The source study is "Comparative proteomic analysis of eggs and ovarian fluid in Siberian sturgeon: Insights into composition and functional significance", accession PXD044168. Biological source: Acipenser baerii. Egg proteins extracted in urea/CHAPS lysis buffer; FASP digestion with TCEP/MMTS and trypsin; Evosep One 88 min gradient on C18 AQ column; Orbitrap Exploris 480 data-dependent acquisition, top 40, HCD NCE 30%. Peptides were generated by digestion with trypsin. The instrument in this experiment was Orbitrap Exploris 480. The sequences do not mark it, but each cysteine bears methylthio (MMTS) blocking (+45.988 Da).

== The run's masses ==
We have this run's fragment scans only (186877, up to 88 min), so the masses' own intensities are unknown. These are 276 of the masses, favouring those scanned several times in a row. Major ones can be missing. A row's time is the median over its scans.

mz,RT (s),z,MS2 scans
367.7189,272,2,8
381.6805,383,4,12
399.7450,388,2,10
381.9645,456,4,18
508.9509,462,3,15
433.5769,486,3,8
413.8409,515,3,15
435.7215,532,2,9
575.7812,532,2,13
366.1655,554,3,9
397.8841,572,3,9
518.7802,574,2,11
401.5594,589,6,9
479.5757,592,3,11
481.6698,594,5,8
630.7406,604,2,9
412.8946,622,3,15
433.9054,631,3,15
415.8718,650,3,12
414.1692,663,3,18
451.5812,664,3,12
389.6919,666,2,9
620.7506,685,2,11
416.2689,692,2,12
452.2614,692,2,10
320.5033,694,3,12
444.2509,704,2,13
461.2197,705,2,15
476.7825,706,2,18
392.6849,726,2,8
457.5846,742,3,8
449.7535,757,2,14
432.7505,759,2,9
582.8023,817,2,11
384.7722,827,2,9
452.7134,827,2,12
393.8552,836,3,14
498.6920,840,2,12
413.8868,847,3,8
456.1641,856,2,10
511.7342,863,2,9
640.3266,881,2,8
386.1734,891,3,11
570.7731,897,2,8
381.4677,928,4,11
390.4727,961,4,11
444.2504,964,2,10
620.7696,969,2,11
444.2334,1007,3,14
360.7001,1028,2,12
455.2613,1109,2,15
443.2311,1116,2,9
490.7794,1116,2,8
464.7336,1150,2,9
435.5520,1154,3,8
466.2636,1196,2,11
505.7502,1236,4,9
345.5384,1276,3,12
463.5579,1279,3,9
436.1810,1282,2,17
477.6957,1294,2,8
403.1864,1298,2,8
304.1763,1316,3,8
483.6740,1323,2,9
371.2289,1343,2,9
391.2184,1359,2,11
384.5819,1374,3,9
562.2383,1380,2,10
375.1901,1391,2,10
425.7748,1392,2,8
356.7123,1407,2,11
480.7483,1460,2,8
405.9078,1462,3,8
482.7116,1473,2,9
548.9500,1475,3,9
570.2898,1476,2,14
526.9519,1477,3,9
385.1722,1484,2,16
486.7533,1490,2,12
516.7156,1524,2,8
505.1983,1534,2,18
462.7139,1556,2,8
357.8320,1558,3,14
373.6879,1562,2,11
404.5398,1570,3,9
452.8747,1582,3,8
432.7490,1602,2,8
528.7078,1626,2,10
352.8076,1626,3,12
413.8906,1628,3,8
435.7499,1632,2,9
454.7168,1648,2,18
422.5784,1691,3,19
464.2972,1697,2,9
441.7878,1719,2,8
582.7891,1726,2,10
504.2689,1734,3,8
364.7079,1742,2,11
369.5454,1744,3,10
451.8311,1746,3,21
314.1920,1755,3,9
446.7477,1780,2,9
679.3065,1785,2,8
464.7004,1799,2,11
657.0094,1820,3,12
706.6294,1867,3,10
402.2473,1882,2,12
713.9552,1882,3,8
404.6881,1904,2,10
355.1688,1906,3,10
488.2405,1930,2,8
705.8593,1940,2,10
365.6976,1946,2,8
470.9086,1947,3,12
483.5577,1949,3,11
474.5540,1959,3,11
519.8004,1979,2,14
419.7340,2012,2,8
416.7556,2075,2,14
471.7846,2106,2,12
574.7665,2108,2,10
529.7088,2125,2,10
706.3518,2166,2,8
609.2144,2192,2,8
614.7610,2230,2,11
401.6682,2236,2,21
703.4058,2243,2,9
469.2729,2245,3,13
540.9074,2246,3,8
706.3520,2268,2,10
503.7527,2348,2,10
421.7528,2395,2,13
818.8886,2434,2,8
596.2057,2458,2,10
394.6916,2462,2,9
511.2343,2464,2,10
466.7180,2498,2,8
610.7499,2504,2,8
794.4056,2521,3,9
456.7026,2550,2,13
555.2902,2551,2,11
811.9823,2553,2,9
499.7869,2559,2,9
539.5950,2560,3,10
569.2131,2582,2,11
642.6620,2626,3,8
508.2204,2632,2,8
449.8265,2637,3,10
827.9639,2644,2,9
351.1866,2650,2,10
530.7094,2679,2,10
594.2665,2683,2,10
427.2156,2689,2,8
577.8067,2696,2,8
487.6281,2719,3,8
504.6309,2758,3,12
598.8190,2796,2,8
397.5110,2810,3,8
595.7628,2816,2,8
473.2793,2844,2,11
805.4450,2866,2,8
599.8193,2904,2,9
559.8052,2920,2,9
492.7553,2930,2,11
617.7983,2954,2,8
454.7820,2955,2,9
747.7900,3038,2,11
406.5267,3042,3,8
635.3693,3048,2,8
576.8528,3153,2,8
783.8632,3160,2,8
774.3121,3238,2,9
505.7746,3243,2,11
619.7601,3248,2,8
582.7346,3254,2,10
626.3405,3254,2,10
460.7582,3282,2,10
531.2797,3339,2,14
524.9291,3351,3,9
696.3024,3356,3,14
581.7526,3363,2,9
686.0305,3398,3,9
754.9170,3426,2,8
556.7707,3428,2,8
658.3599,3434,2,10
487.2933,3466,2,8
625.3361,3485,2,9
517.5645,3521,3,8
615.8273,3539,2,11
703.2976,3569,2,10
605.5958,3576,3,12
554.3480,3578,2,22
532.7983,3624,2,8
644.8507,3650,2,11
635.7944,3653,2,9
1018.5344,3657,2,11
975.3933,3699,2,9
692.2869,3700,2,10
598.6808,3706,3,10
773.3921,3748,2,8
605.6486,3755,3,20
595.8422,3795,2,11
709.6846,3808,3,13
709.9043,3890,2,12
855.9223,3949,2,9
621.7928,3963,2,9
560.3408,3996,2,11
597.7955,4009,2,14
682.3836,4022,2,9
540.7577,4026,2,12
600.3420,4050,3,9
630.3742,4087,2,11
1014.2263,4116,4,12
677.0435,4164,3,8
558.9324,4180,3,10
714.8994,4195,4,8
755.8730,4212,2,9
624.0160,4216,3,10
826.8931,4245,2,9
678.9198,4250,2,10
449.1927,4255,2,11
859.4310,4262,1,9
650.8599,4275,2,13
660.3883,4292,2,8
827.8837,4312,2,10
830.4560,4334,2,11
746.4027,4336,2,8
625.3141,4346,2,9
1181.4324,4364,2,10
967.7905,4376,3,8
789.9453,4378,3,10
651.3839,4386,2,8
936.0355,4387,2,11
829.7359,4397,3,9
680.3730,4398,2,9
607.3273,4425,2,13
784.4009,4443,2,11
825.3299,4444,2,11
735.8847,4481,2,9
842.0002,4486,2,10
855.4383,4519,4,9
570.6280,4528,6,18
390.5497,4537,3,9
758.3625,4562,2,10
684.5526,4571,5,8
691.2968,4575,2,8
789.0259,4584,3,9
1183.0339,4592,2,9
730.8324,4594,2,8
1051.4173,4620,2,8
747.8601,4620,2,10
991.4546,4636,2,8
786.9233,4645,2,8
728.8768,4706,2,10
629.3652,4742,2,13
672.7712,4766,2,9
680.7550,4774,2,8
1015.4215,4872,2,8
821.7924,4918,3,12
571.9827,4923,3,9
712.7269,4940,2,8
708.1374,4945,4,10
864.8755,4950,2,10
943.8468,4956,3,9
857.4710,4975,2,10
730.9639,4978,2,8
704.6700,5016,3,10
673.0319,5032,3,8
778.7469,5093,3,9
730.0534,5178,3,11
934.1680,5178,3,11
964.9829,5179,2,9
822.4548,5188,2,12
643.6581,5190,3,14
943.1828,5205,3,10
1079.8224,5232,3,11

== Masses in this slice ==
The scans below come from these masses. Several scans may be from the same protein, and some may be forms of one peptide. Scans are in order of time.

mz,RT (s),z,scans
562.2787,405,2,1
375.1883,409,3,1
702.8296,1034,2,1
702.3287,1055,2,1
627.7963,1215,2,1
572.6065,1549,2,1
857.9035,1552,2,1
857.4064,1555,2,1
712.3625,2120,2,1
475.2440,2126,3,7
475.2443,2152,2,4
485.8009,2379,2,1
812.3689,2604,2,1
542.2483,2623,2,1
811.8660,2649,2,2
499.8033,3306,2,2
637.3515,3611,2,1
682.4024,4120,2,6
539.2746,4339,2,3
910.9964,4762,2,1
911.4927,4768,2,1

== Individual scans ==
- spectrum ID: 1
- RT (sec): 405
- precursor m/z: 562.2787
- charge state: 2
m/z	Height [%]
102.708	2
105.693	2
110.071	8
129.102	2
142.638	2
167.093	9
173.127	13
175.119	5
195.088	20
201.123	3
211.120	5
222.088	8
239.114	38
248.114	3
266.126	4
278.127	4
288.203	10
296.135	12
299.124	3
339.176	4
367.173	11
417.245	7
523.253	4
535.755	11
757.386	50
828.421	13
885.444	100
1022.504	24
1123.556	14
Interpreted peaks:
* 175.119 = y1
* 288.203 = y2
* 417.245 = y3
* 757.386 = y6
* 828.421 = y7
* 885.444 = y8
* 1022.504 = y9
* 239.114 = b2
* 296.135 = b3
* 367.173 = b4
* 278.127 = b3-H2O
* 211.120 = a2
* 339.176 = a4
* 1123.556 = parent
* 167.093 = internal HG-CO
* 195.088 = internal HG
* 266.126 = internal HGA
* 110.071 = imm H
Candidate: THGAPQDEIR, probability 99%

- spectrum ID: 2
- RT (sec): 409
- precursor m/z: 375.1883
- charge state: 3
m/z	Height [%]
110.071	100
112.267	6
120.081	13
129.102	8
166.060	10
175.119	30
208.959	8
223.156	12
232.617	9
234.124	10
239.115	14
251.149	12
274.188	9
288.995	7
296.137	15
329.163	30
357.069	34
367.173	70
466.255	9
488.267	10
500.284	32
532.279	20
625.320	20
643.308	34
Same neutral mass as scan 1, at another charge and at about the same time. Recurring here: that scan's b2, b3, b4 and y1.
Interpreted peaks:
* 175.119 = y1
* 532.279 = y4
* 239.115 = b2
* 296.137 = b3
* 367.173 = b4
* 232.617 = b5²⁺
* 643.308 = y5-NH3
* 110.071 = imm H
Candidate: THGAPQDEIR, probability 99%

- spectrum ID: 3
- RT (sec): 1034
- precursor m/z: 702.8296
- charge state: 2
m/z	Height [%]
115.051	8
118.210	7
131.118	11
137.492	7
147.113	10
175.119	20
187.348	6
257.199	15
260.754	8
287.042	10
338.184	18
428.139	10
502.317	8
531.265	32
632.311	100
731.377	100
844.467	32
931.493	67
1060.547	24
Interpreted peaks:
* 175.119 = y1
* 531.265 = y6
* 632.311 = y7
* 731.377 = y8
* 844.467 = y9
* 931.493 = y10
* 1060.547 = y11
* 115.051 = b2
Candidate: GGNDESLVTGNAGGR as its M+1 isotope, probability 99%

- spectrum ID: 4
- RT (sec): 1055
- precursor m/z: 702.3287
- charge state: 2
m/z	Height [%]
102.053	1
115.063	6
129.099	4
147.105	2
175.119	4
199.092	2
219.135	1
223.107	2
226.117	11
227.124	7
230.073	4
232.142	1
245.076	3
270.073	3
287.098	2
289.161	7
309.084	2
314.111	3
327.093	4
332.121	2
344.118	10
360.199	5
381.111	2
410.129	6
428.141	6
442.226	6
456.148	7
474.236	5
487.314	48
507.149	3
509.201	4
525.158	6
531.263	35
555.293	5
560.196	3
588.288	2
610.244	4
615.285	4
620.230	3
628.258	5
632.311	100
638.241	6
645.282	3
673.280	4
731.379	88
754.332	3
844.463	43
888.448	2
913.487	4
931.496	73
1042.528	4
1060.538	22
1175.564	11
Interpreted peaks:
* 175.119 = y1
* 232.142 = y2
* 289.161 = y3
* 360.199 = y4
* 531.263 = y6
* 632.311 = y7
* 731.379 = y8
* 844.463 = y9
* 931.496 = y10
* 1060.538 = y11
* 1175.564 = y12
* 588.288 = y12²⁺
* 344.118 = b4
* 560.196 = b6
* 673.280 = b7
* 615.285 = y7-NH3
* 913.487 = y10-H2O
* 1042.528 = y11-H2O
* 327.093 = b4-NH3
* 754.332 = b8-H2O
* 645.282 = a7
* 245.076 = internal DE
* 287.098 = internal GND
Candidate: GGNDESLVTGNAGGR, probability 99%

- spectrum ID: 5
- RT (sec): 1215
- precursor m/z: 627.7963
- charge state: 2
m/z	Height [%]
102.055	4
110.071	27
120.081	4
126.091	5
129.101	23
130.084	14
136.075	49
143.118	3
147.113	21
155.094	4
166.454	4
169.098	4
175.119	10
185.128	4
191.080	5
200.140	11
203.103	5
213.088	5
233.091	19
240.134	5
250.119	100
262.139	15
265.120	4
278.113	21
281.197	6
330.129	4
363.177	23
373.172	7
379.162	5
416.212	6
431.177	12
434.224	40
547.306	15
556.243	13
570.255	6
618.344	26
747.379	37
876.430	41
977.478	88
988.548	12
Interpreted peaks:
* 147.113 = y1
* 262.139 = y2
* 434.224 = y4
* 547.306 = y5
* 618.344 = y6
* 876.430 = y8
* 977.478 = y9
* 278.113 = b2
* 379.162 = b3
* 129.101 = y1-H2O
* 130.084 = y1-NH3
* 416.212 = y4-H2O
* 250.119 = a2
* 185.128 = internal AI
* 265.120 = internal YT
* 330.129 = internal EEA
* 431.177 = internal TEEA
* 102.055 = imm E
* 136.075 = imm Y
Candidate: NYTEEAIATDK, probability 99%

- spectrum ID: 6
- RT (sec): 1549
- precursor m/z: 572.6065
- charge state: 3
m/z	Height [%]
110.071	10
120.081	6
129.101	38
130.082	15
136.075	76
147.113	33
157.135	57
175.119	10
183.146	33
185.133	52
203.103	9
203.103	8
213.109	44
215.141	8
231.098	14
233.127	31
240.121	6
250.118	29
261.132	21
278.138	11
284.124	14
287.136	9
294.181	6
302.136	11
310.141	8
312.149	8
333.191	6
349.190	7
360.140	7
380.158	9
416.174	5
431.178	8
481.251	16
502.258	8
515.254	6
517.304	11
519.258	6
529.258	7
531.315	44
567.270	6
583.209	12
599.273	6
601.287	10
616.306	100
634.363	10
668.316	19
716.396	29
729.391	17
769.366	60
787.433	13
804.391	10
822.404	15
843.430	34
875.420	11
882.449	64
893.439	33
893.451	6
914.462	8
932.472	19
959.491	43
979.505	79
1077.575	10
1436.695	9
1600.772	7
Interpreted peaks:
* 147.113 = y1
* 349.190 = y3
* 822.404 = y7
* 893.439 = y8
* 1436.695 = y13
* 129.101 = y1-H2O
* 804.391 = y7-H2O
* 250.118 = a2
* 360.140 = internal TEE
* 431.178 = internal TEEA
* 136.075 = imm Y
Candidate: NYTEEAIATDKEAMK as its M+2 isotope, probability 98%

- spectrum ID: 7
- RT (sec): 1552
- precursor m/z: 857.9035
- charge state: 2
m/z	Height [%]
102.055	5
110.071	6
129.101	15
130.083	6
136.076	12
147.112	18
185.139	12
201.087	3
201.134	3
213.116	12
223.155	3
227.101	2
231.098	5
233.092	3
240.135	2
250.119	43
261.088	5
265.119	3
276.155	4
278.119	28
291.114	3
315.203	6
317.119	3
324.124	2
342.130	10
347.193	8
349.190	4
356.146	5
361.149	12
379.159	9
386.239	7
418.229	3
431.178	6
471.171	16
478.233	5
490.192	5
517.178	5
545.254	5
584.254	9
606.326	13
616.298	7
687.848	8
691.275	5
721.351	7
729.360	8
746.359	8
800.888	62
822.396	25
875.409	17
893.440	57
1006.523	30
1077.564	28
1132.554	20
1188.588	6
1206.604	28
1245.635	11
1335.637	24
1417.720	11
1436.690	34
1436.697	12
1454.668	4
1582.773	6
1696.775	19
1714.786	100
Interpreted peaks:
* 147.112 = y1
* 349.190 = y3
* 478.233 = y4
* 606.326 = y5
* 721.351 = y6
* 822.396 = y7
* 893.440 = y8
* 1006.523 = y9
* 1077.564 = y10
* 1206.604 = y11
* 1335.637 = y12
* 1436.697 = y13
* 379.159 = b3
* 129.101 = y1-H2O
* 1188.588 = y11-H2O
* 261.088 = b2-NH3
* 361.149 = b3-H2O
* 490.192 = b4-H2O
* 250.119 = a2
* 431.178 = internal TEEA
* 102.055 = imm E
* 136.076 = imm Y
Candidate: NYTEEAIATDKEAMK as its M+1 isotope, probability 99%

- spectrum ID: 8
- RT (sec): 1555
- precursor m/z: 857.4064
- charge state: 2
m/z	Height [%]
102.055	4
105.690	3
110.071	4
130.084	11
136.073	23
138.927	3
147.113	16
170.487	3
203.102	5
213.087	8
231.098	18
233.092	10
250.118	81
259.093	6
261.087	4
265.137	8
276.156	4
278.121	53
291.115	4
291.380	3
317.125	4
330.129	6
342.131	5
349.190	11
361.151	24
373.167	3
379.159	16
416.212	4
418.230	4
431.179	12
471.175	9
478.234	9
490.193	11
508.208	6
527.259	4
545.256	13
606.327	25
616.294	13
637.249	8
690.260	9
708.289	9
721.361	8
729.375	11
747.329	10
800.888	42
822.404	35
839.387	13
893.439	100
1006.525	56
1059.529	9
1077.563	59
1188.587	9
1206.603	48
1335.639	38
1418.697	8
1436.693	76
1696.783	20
Against scan 5, the neutral mass is about 459.22 Da heavier. Shared peaks include that scan's b3 and y1. Moved by the same mass: that scan's y2 to 721.361 (y6 here), y4 to 893.439 (y8 here), y5 to 1006.525 (y9 here), y6 to 1077.563 (y10 here), y8 to 1335.639 (y12 here).
Interpreted peaks:
* 147.113 = y1
* 349.190 = y3
* 478.234 = y4
* 606.327 = y5
* 721.361 = y6
* 822.404 = y7
* 893.439 = y8
* 1006.525 = y9
* 1077.563 = y10
* 1206.603 = y11
* 1335.639 = y12
* 1436.693 = y13
* 379.159 = b3
* 508.208 = b4
* 637.249 = b5
* 708.289 = b6
* 130.084 = y1-NH3
* 1188.587 = y11-H2O
* 1418.697 = y13-H2O
* 261.087 = b2-NH3
* 361.151 = b3-H2O
* 490.193 = b4-H2O
* 250.118 = a2
* 203.102 = internal TE-CO
* 213.087 = internal TE-H2O
* 231.098 = internal TE
* 259.093 = internal EE
* 330.129 = internal EEA
* 416.212 = internal ATDK
* 431.179 = internal TEEA
* 102.055 = imm E
* 136.073 = imm Y
Candidate: NYTEEAIATDKEAMK, probability 99%

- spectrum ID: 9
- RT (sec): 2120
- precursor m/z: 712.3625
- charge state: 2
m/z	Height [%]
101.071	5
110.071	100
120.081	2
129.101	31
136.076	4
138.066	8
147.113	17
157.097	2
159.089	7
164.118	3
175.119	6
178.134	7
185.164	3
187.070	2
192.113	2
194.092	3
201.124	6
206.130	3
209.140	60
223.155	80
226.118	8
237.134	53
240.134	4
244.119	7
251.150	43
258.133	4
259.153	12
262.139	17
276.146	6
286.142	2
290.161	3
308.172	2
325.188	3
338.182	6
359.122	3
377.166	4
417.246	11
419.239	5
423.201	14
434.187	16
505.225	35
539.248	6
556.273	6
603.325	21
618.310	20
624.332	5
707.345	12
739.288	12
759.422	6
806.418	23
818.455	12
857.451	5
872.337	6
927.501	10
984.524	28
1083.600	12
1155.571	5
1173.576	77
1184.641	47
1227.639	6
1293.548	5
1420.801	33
Interpreted peaks:
* 147.113 = y1
* 262.139 = y2
* 377.166 = y3
* 434.187 = y4
* 505.225 = y5
* 618.310 = y6
* 1173.576 = y12
* 251.150 = b2
* 308.172 = b3
* 423.201 = b4
* 707.345 = b7
* 806.418 = b8
* 129.101 = y1-H2O
* 1155.571 = y12-H2O
* 290.161 = b3-H2O
* 223.155 = a2
* 286.142 = internal IGD
* 359.122 = internal AGDD
* 110.071 = imm H
Candidate: HIGDLGNVIAGDDK, probability 99%

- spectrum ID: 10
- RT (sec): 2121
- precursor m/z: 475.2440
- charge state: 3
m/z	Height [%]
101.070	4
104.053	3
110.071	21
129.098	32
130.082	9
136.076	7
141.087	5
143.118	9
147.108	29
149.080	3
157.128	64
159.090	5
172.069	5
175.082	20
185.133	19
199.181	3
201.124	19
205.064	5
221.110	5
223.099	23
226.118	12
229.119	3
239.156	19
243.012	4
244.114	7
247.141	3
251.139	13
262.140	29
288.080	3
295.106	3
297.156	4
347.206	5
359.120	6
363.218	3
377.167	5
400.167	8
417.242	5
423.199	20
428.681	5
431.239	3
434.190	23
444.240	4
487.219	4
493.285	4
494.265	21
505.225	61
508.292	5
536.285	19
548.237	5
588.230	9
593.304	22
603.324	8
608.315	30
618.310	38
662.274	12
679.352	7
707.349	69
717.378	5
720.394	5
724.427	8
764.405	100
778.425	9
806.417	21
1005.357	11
Same neutral mass as scan 9, in a different charge state and at about the same time. Recurring here: that scan's b4, b7, b8, y2, y3, y4, y5 and y6.
Interpreted peaks:
* 262.140 = y2
* 377.167 = y3
* 434.190 = y4
* 505.225 = y5
* 618.310 = y6
* 717.378 = y7
* 423.199 = b4
* 536.285 = b5
* 593.304 = b6
* 297.156 = b6²⁺
* 707.349 = b7
* 806.417 = b8
* 487.219 = y5-H2O
* 244.114 = y5-H2O²⁺
* 508.292 = a5
* 679.352 = a7
* 778.425 = a8
* 359.120 = internal AGDD
* 110.071 = imm H
Candidate: HIGDLGNVIAGDDK, probability 99%

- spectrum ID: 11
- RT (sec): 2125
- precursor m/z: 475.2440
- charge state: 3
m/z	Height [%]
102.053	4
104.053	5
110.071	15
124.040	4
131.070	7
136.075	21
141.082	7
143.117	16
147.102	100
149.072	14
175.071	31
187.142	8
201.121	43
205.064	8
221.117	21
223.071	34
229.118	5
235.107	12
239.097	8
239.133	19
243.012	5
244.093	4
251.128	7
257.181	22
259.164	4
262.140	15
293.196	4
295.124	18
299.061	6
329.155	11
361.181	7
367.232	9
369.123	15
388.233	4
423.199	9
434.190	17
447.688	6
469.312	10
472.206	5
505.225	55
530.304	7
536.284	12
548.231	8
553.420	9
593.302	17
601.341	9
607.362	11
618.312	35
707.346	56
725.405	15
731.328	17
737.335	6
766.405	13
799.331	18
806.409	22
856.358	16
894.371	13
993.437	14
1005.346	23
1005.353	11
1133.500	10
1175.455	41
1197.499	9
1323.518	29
The same precursor as scan 10 and at about the same time. Recurring here: that scan's b5, b6, b7, b8, y2, y4, y5 and y6.
Interpreted peaks:
* 262.140 = y2
* 434.190 = y4
* 505.225 = y5
* 618.312 = y6
* 423.199 = b4
* 536.284 = b5
* 593.302 = b6
* 707.346 = b7
* 806.409 = b8
* 244.093 = internal AGD
* 110.071 = imm H
Candidate: HIGDLGNVIAGDDK, probability 99%

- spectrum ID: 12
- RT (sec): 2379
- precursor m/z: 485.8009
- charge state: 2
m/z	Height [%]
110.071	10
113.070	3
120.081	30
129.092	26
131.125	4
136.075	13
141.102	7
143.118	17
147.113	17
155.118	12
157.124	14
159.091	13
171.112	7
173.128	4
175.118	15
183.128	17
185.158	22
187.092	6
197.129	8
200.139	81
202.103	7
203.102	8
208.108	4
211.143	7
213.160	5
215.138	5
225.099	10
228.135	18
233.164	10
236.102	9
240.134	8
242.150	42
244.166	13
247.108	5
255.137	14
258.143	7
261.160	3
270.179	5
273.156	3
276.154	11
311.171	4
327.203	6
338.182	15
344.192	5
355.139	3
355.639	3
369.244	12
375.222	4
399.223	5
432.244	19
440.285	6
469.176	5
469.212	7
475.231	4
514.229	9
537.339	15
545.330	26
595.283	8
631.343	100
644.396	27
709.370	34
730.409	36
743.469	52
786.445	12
Interpreted peaks:
* 147.113 = y1
* 276.154 = y2
* 375.222 = y3
* 432.244 = y4
* 545.330 = y5
* 644.396 = y6
* 743.469 = y7
* 228.135 = b2
* 327.203 = b3
* 258.143 = y2-H2O
* 200.139 = a2
* 270.179 = internal VLG
* 399.223 = internal LGVE
Candidate: NIVVLGVEK, probability 99%

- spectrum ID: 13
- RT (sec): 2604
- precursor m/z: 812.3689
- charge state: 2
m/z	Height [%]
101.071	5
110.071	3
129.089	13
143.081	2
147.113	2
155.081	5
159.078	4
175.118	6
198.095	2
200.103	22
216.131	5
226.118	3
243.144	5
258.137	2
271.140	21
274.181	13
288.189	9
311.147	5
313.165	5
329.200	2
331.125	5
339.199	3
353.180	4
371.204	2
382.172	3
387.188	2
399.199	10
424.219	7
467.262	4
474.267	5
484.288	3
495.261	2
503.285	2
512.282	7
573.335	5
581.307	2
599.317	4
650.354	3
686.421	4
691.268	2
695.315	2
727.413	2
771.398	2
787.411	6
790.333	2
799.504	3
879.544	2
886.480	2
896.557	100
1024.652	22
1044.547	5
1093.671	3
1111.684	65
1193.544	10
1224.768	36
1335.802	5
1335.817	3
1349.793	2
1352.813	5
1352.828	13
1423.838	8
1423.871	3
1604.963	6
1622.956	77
Interpreted peaks:
* 147.113 = y1
* 503.285 = y4
* 650.354 = y5
* 787.411 = y6
* 886.480 = y7
* 1044.547 = y9
* 1193.544 = y10
* 159.078 = b2
* 331.125 = b4
* 387.188 = y3-NH3
* 695.315 = y12-H2O²⁺
* 101.071 = imm Q
* 110.071 = imm H
Candidate: GTGDVCGTVHFVQEK as its M+1 isotope, probability 90%

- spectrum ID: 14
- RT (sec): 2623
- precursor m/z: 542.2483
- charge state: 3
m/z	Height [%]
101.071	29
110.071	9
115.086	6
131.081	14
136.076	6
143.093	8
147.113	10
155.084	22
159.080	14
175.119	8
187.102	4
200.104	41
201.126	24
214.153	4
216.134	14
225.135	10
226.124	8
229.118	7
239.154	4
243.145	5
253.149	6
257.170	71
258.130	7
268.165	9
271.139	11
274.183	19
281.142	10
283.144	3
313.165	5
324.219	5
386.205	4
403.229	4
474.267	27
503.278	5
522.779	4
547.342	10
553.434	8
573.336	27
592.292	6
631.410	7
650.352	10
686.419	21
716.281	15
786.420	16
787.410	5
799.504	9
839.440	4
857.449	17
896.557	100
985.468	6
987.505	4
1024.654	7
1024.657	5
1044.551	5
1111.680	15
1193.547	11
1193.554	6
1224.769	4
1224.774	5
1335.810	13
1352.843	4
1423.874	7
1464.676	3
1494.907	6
Interpreted peaks:
* 147.113 = y1
* 503.278 = y4
* 650.352 = y5
* 787.410 = y6
* 1044.551 = y9
* 522.779 = y9²⁺
* 1193.547 = y10
* 1464.676 = y13
* 386.205 = y3-H2O
* 131.081 = a2
* 101.071 = imm Q
* 110.071 = imm H
Candidate: GTGDVCGTVHFVQEK as its M+2 isotope, probability 90%

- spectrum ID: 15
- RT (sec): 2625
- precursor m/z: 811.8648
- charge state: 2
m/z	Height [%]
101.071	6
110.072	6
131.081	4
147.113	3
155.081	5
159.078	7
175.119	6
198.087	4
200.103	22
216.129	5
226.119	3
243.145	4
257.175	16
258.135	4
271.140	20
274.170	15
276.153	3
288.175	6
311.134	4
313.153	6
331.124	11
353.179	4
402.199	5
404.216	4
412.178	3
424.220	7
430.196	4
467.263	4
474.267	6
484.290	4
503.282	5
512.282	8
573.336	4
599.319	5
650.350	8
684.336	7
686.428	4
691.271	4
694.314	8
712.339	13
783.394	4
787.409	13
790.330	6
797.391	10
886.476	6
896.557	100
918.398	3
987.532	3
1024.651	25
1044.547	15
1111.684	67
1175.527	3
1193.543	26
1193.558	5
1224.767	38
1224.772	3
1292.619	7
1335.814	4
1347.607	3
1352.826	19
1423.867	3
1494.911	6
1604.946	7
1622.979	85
Interpreted peaks:
* 147.113 = y1
* 276.153 = y2
* 404.216 = y3
* 503.282 = y4
* 650.350 = y5
* 787.409 = y6
* 886.476 = y7
* 987.532 = y8
* 1044.547 = y9
* 1193.543 = y10
* 1292.619 = y11
* 159.078 = b2
* 331.124 = b4
* 430.196 = b5
* 1175.527 = y10-H2O
* 198.087 = b3-H2O
* 412.178 = b5-H2O
* 131.081 = a2
* 402.199 = a5
* 101.071 = imm Q
* 110.072 = imm H
Candidate: GTGDVCGTVHFVQEK, probability 99%
Apparently also in the isolation window: GAAAQLSKPLLVAEVR, 2+, precursor 811.98. Ions: y1 175.119, b3 200.103, b4 271.140, y4 474.267, b6 512.282, y5 573.336, b7 599.319, y8 896.557, y9 1024.651, y10 1111.684, y11 1224.767, y12 1352.826, y13 1423.867

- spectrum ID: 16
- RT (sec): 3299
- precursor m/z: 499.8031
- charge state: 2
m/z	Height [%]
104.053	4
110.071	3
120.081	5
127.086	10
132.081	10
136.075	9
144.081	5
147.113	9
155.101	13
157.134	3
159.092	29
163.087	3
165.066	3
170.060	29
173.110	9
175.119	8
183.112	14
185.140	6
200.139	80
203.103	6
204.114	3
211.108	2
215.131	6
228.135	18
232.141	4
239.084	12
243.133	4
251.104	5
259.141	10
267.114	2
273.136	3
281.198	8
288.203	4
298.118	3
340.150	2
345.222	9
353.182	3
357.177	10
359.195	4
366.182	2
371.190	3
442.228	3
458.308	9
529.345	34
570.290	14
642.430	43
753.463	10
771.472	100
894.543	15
Interpreted peaks:
* 175.119 = y1
* 232.141 = y2
* 345.222 = y3
* 458.308 = y4
* 529.345 = y5
* 642.430 = y6
* 771.472 = y7
* 228.135 = b2
* 357.177 = b3
* 753.463 = y7-H2O
* 211.108 = b2-NH3
* 340.150 = b3-NH3
* 200.139 = a2
* 243.133 = internal IE
Candidate: NIELAIIGR, probability 99%

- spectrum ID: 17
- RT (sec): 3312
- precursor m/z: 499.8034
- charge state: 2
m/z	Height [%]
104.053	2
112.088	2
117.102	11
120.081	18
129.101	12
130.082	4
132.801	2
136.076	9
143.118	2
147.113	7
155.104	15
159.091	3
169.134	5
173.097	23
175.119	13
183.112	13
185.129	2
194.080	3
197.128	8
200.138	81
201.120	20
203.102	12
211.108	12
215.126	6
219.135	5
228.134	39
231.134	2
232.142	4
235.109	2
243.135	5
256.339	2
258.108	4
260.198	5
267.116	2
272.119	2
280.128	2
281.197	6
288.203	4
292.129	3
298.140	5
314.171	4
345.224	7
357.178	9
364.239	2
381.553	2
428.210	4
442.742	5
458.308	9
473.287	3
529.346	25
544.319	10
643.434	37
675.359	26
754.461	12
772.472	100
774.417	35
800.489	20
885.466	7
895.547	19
Same precursor as scan 16 and at about the same time. Shared peaks include that scan's b2, b3, y1, y2, y3, y4 and y5.
Interpreted peaks:
* 175.119 = y1
* 232.142 = y2
* 345.224 = y3
* 458.308 = y4
* 529.346 = y5
* 228.134 = b2
* 357.178 = b3
* 211.108 = b2-NH3
* 200.138 = a2
* 314.171 = internal ELA
* 112.088 = imm R-NH3
Candidate: NIELAIIGR, probability 99%

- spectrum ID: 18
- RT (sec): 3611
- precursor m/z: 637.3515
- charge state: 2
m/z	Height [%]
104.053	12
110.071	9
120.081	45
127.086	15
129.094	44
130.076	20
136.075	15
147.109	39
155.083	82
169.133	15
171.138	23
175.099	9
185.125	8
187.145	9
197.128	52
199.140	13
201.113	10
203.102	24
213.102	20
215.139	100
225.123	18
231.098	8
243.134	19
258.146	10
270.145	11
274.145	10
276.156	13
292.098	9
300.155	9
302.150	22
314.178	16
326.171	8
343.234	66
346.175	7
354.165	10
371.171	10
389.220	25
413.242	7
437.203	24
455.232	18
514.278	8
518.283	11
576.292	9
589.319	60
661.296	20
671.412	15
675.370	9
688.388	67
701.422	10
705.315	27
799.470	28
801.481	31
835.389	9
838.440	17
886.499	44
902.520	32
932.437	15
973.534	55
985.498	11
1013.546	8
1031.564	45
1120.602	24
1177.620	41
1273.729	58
Interpreted peaks:
* 276.156 = y2
* 518.283 = y4
* 589.319 = y5
* 688.388 = y6
* 902.520 = y8
* 1031.564 = y9
* 243.134 = b2
* 258.146 = y2-H2O
* 1013.546 = y9-H2O
* 225.123 = b2-H2O
* 354.165 = b3-H2O
* 215.139 = a2
* 300.155 = internal VAE
* 413.242 = internal LVAE
Candidate: EIETLVAEIEK, probability 90%

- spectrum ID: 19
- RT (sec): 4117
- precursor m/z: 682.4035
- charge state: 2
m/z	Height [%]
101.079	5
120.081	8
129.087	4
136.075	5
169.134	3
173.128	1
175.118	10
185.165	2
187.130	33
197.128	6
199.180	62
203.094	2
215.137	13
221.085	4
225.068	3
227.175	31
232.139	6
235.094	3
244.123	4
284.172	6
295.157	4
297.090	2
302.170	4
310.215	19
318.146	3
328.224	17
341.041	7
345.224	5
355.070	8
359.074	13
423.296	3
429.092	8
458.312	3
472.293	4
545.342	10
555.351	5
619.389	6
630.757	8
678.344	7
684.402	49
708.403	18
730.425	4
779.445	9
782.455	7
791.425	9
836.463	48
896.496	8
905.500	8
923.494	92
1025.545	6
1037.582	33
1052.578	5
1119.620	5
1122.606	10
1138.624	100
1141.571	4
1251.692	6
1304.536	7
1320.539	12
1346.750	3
Interpreted peaks:
* 175.118 = y1
* 232.139 = y2
* 345.224 = y3
* 458.312 = y4
* 545.342 = y5
* 708.403 = y6
* 779.445 = y7
* 836.463 = y8
* 923.494 = y9
* 227.175 = b2
* 328.224 = b3
* 1119.620 = y11-H2O
* 310.215 = b3-H2O
* 423.296 = b4-H2O
* 199.180 = a2
* 197.128 = internal IT-H2O
* 215.137 = internal IT
* 302.170 = internal TLS
* 136.075 = imm Y
Candidate: LITLSGAYSIIGR, probability 99%
Apparently also in the isolation window: ILNENYFLALR, 2+, precursor 683.38. Ions: y5 619.389, y6 782.455, y7 896.496, y8 1025.545

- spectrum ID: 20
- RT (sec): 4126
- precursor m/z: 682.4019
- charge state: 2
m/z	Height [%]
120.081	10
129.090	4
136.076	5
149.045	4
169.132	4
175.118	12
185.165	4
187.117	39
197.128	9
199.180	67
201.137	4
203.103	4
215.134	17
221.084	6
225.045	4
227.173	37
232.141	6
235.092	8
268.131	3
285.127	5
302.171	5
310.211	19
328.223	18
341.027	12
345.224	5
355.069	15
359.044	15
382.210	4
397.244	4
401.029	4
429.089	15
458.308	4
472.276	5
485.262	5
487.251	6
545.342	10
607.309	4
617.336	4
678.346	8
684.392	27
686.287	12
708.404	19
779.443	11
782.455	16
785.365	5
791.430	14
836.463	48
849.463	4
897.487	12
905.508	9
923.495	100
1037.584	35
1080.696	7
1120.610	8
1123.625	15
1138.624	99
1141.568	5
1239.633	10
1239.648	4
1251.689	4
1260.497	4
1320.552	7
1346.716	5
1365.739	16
The same precursor as scan 19 and at about the same time. Shared peaks include that scan's y2, y3, y4, y5, y6, y7, y8 and y9.
Interpreted peaks:
* 175.118 = y1
* 232.141 = y2
* 345.224 = y3
* 458.308 = y4
* 545.342 = y5
* 708.404 = y6
* 779.443 = y7
* 836.463 = y8
* 923.495 = y9
* 227.173 = b2
* 328.223 = b3
* 1120.610 = y11-NH3
* 310.211 = b3-H2O
* 199.180 = a2
* 302.171 = internal TLS
* 136.076 = imm Y
Candidate: LITLSGAYSIIGR, probability 99%

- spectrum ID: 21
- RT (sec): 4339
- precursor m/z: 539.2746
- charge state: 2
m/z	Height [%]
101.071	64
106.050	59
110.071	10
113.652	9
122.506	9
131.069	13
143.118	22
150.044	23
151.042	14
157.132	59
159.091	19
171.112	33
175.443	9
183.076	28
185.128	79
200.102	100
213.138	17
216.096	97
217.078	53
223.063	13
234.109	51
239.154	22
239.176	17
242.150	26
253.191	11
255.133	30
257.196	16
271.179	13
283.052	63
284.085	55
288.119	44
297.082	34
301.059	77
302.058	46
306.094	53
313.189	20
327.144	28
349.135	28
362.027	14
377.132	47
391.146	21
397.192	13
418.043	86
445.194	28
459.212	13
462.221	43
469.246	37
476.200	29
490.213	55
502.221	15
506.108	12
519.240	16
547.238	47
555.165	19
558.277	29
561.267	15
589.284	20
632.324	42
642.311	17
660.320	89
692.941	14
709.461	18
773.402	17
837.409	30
Interpreted peaks:
* 106.050 = y1
* 234.109 = y2
* 185.128 = b2
* 391.146 = b4
* 490.213 = b5
* 660.320 = b7
* 773.402 = b8
* 216.096 = y2-H2O
* 288.119 = y3-NH3
* 642.311 = b7-H2O
* 157.132 = a2
* 462.221 = a5
* 632.324 = a7
* 242.150 = internal GIA
* 306.094 = internal CGV
* 377.132 = internal ACGV
* 101.071 = imm Q
Candidate: LACGVIGIAQS, probability 99%

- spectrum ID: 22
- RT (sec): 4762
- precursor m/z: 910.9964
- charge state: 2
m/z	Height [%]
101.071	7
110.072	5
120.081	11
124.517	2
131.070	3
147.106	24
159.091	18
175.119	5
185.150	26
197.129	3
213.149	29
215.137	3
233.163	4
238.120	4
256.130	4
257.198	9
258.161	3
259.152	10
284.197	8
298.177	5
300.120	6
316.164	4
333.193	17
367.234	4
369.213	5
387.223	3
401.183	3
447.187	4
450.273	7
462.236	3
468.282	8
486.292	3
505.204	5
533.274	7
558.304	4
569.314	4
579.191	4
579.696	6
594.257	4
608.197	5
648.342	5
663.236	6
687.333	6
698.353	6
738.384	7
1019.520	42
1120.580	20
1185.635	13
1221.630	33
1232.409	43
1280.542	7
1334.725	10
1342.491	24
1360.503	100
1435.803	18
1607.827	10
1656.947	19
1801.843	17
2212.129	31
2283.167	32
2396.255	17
Interpreted peaks:
* 333.193 = y2
* 462.236 = y3
* 533.274 = y4
* 1019.520 = y8
* 1120.580 = y9
* 1221.630 = y10
* 1334.725 = y11
* 1607.827 = y14
* 284.197 = b3
* 486.292 = b5
* 316.164 = y2-NH3
* 367.234 = b4-H2O
* 468.282 = b5-H2O
* 387.223 = internal ATTL
* 687.333 = internal PELFAE
* 120.081 = imm F
* 159.091 = imm W
Candidate: IVATTLTTPELFAEWK as its M+1 isotope, probability 99%

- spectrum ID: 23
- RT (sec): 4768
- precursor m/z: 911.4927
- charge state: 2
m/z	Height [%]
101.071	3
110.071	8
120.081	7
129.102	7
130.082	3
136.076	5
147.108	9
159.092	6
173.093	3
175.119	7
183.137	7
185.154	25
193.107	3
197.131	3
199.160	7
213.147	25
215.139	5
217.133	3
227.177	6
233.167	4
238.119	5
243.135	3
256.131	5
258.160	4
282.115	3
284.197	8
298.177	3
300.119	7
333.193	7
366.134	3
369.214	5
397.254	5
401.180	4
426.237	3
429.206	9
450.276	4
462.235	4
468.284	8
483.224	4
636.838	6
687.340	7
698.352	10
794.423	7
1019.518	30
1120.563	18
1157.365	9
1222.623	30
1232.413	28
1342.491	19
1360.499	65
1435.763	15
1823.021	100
Interpreted peaks:
* 333.193 = y2
* 462.235 = y3
* 1019.518 = y8
* 1120.563 = y9
* 1435.763 = y12
* 284.197 = b3
* 129.102 = y1-H2O
* 468.284 = b5-H2O
* 120.081 = imm F
* 159.092 = imm W
Candidate: IVATTLTTPELFAEWK as its M+2 isotope, probability 80%

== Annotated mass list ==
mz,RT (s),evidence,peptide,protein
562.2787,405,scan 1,THGAPQDEIR,Superoxide dismutase [Cu-Zn] (A0A662YND0)
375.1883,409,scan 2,THGAPQDEIR,Superoxide dismutase [Cu-Zn] (A0A662YND0)
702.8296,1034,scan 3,GGNDESLVTGNAGGR as its M+1 isotope,Superoxide dismutase [Cu-Zn] (A0A662YND0)
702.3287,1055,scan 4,GGNDESLVTGNAGGR,Superoxide dismutase [Cu-Zn] (A0A662YND0)
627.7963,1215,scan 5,NYTEEAIATDK,psma7
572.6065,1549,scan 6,NYTEEAIATDKEAMK as its M+2 isotope,psma7
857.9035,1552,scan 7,NYTEEAIATDKEAMK as its M+1 isotope,psma7
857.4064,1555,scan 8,NYTEEAIATDKEAMK,psma7
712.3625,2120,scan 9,HIGDLGNVIAGDDK,Superoxide dismutase [Cu-Zn] (A0A662YND0)
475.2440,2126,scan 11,HIGDLGNVIAGDDK,Superoxide dismutase [Cu-Zn] (A0A662YND0)
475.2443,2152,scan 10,HIGDLGNVIAGDDK,Superoxide dismutase [Cu-Zn] (A0A662YND0)
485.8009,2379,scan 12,NIVVLGVEK,psma7
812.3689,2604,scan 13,GTGDVCGTVHFVQEK as its M+1 isotope,Superoxide dismutase [Cu-Zn] (A0A662YND0)
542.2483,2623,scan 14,GTGDVCGTVHFVQEK as its M+2 isotope,Superoxide dismutase [Cu-Zn] (A0A662YND0)
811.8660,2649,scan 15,GTGDVCGTVHFVQEK,Superoxide dismutase [Cu-Zn] (A0A662YND0)
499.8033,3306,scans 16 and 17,NIELAIIGR,psma7
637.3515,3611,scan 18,EIETLVAEIEK,psma7
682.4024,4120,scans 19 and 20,LITLSGAYSIIGR,Superoxide dismutase [Cu-Zn] (A0A662YND0)
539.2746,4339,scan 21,LACGVIGIAQS,Superoxide dismutase [Cu-Zn] (A0A662YND0)
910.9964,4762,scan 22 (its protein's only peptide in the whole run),IVATTLTTPELFAEWK as its M+1 isotope,Aspartate aminotransferase (A0A444UNA2) (rests on one peptide)
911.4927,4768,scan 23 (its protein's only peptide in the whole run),IVATTLTTPELFAEWK as its M+2 isotope (uncertain),"Aspartate aminotransferase (A0A444UNA2), if the peptide is right (rests on one peptide)"

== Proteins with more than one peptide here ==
- Scans 1, 2, 3, 4, 9, 10, 11, 13, 14, 15, 19, 20 and 21: 6 peptides of Superoxide dismutase [Cu-Zn] (EOD39_14333, A0A662YND0, Acipenser ruthenus). These scans cover residues 11-25, 71-94, 104-116 and 130-155 of its 155 residues.
- Scans 5, 6, 7, 8, 12, 16, 17 and 18: 5 peptides of Proteasome subunit alpha type (psma7, A0AAD8LTN5, Acipenser oxyrinchus). These scans cover residues 41-49, 177-191, 207-215 and 226-236 of its 251 residues.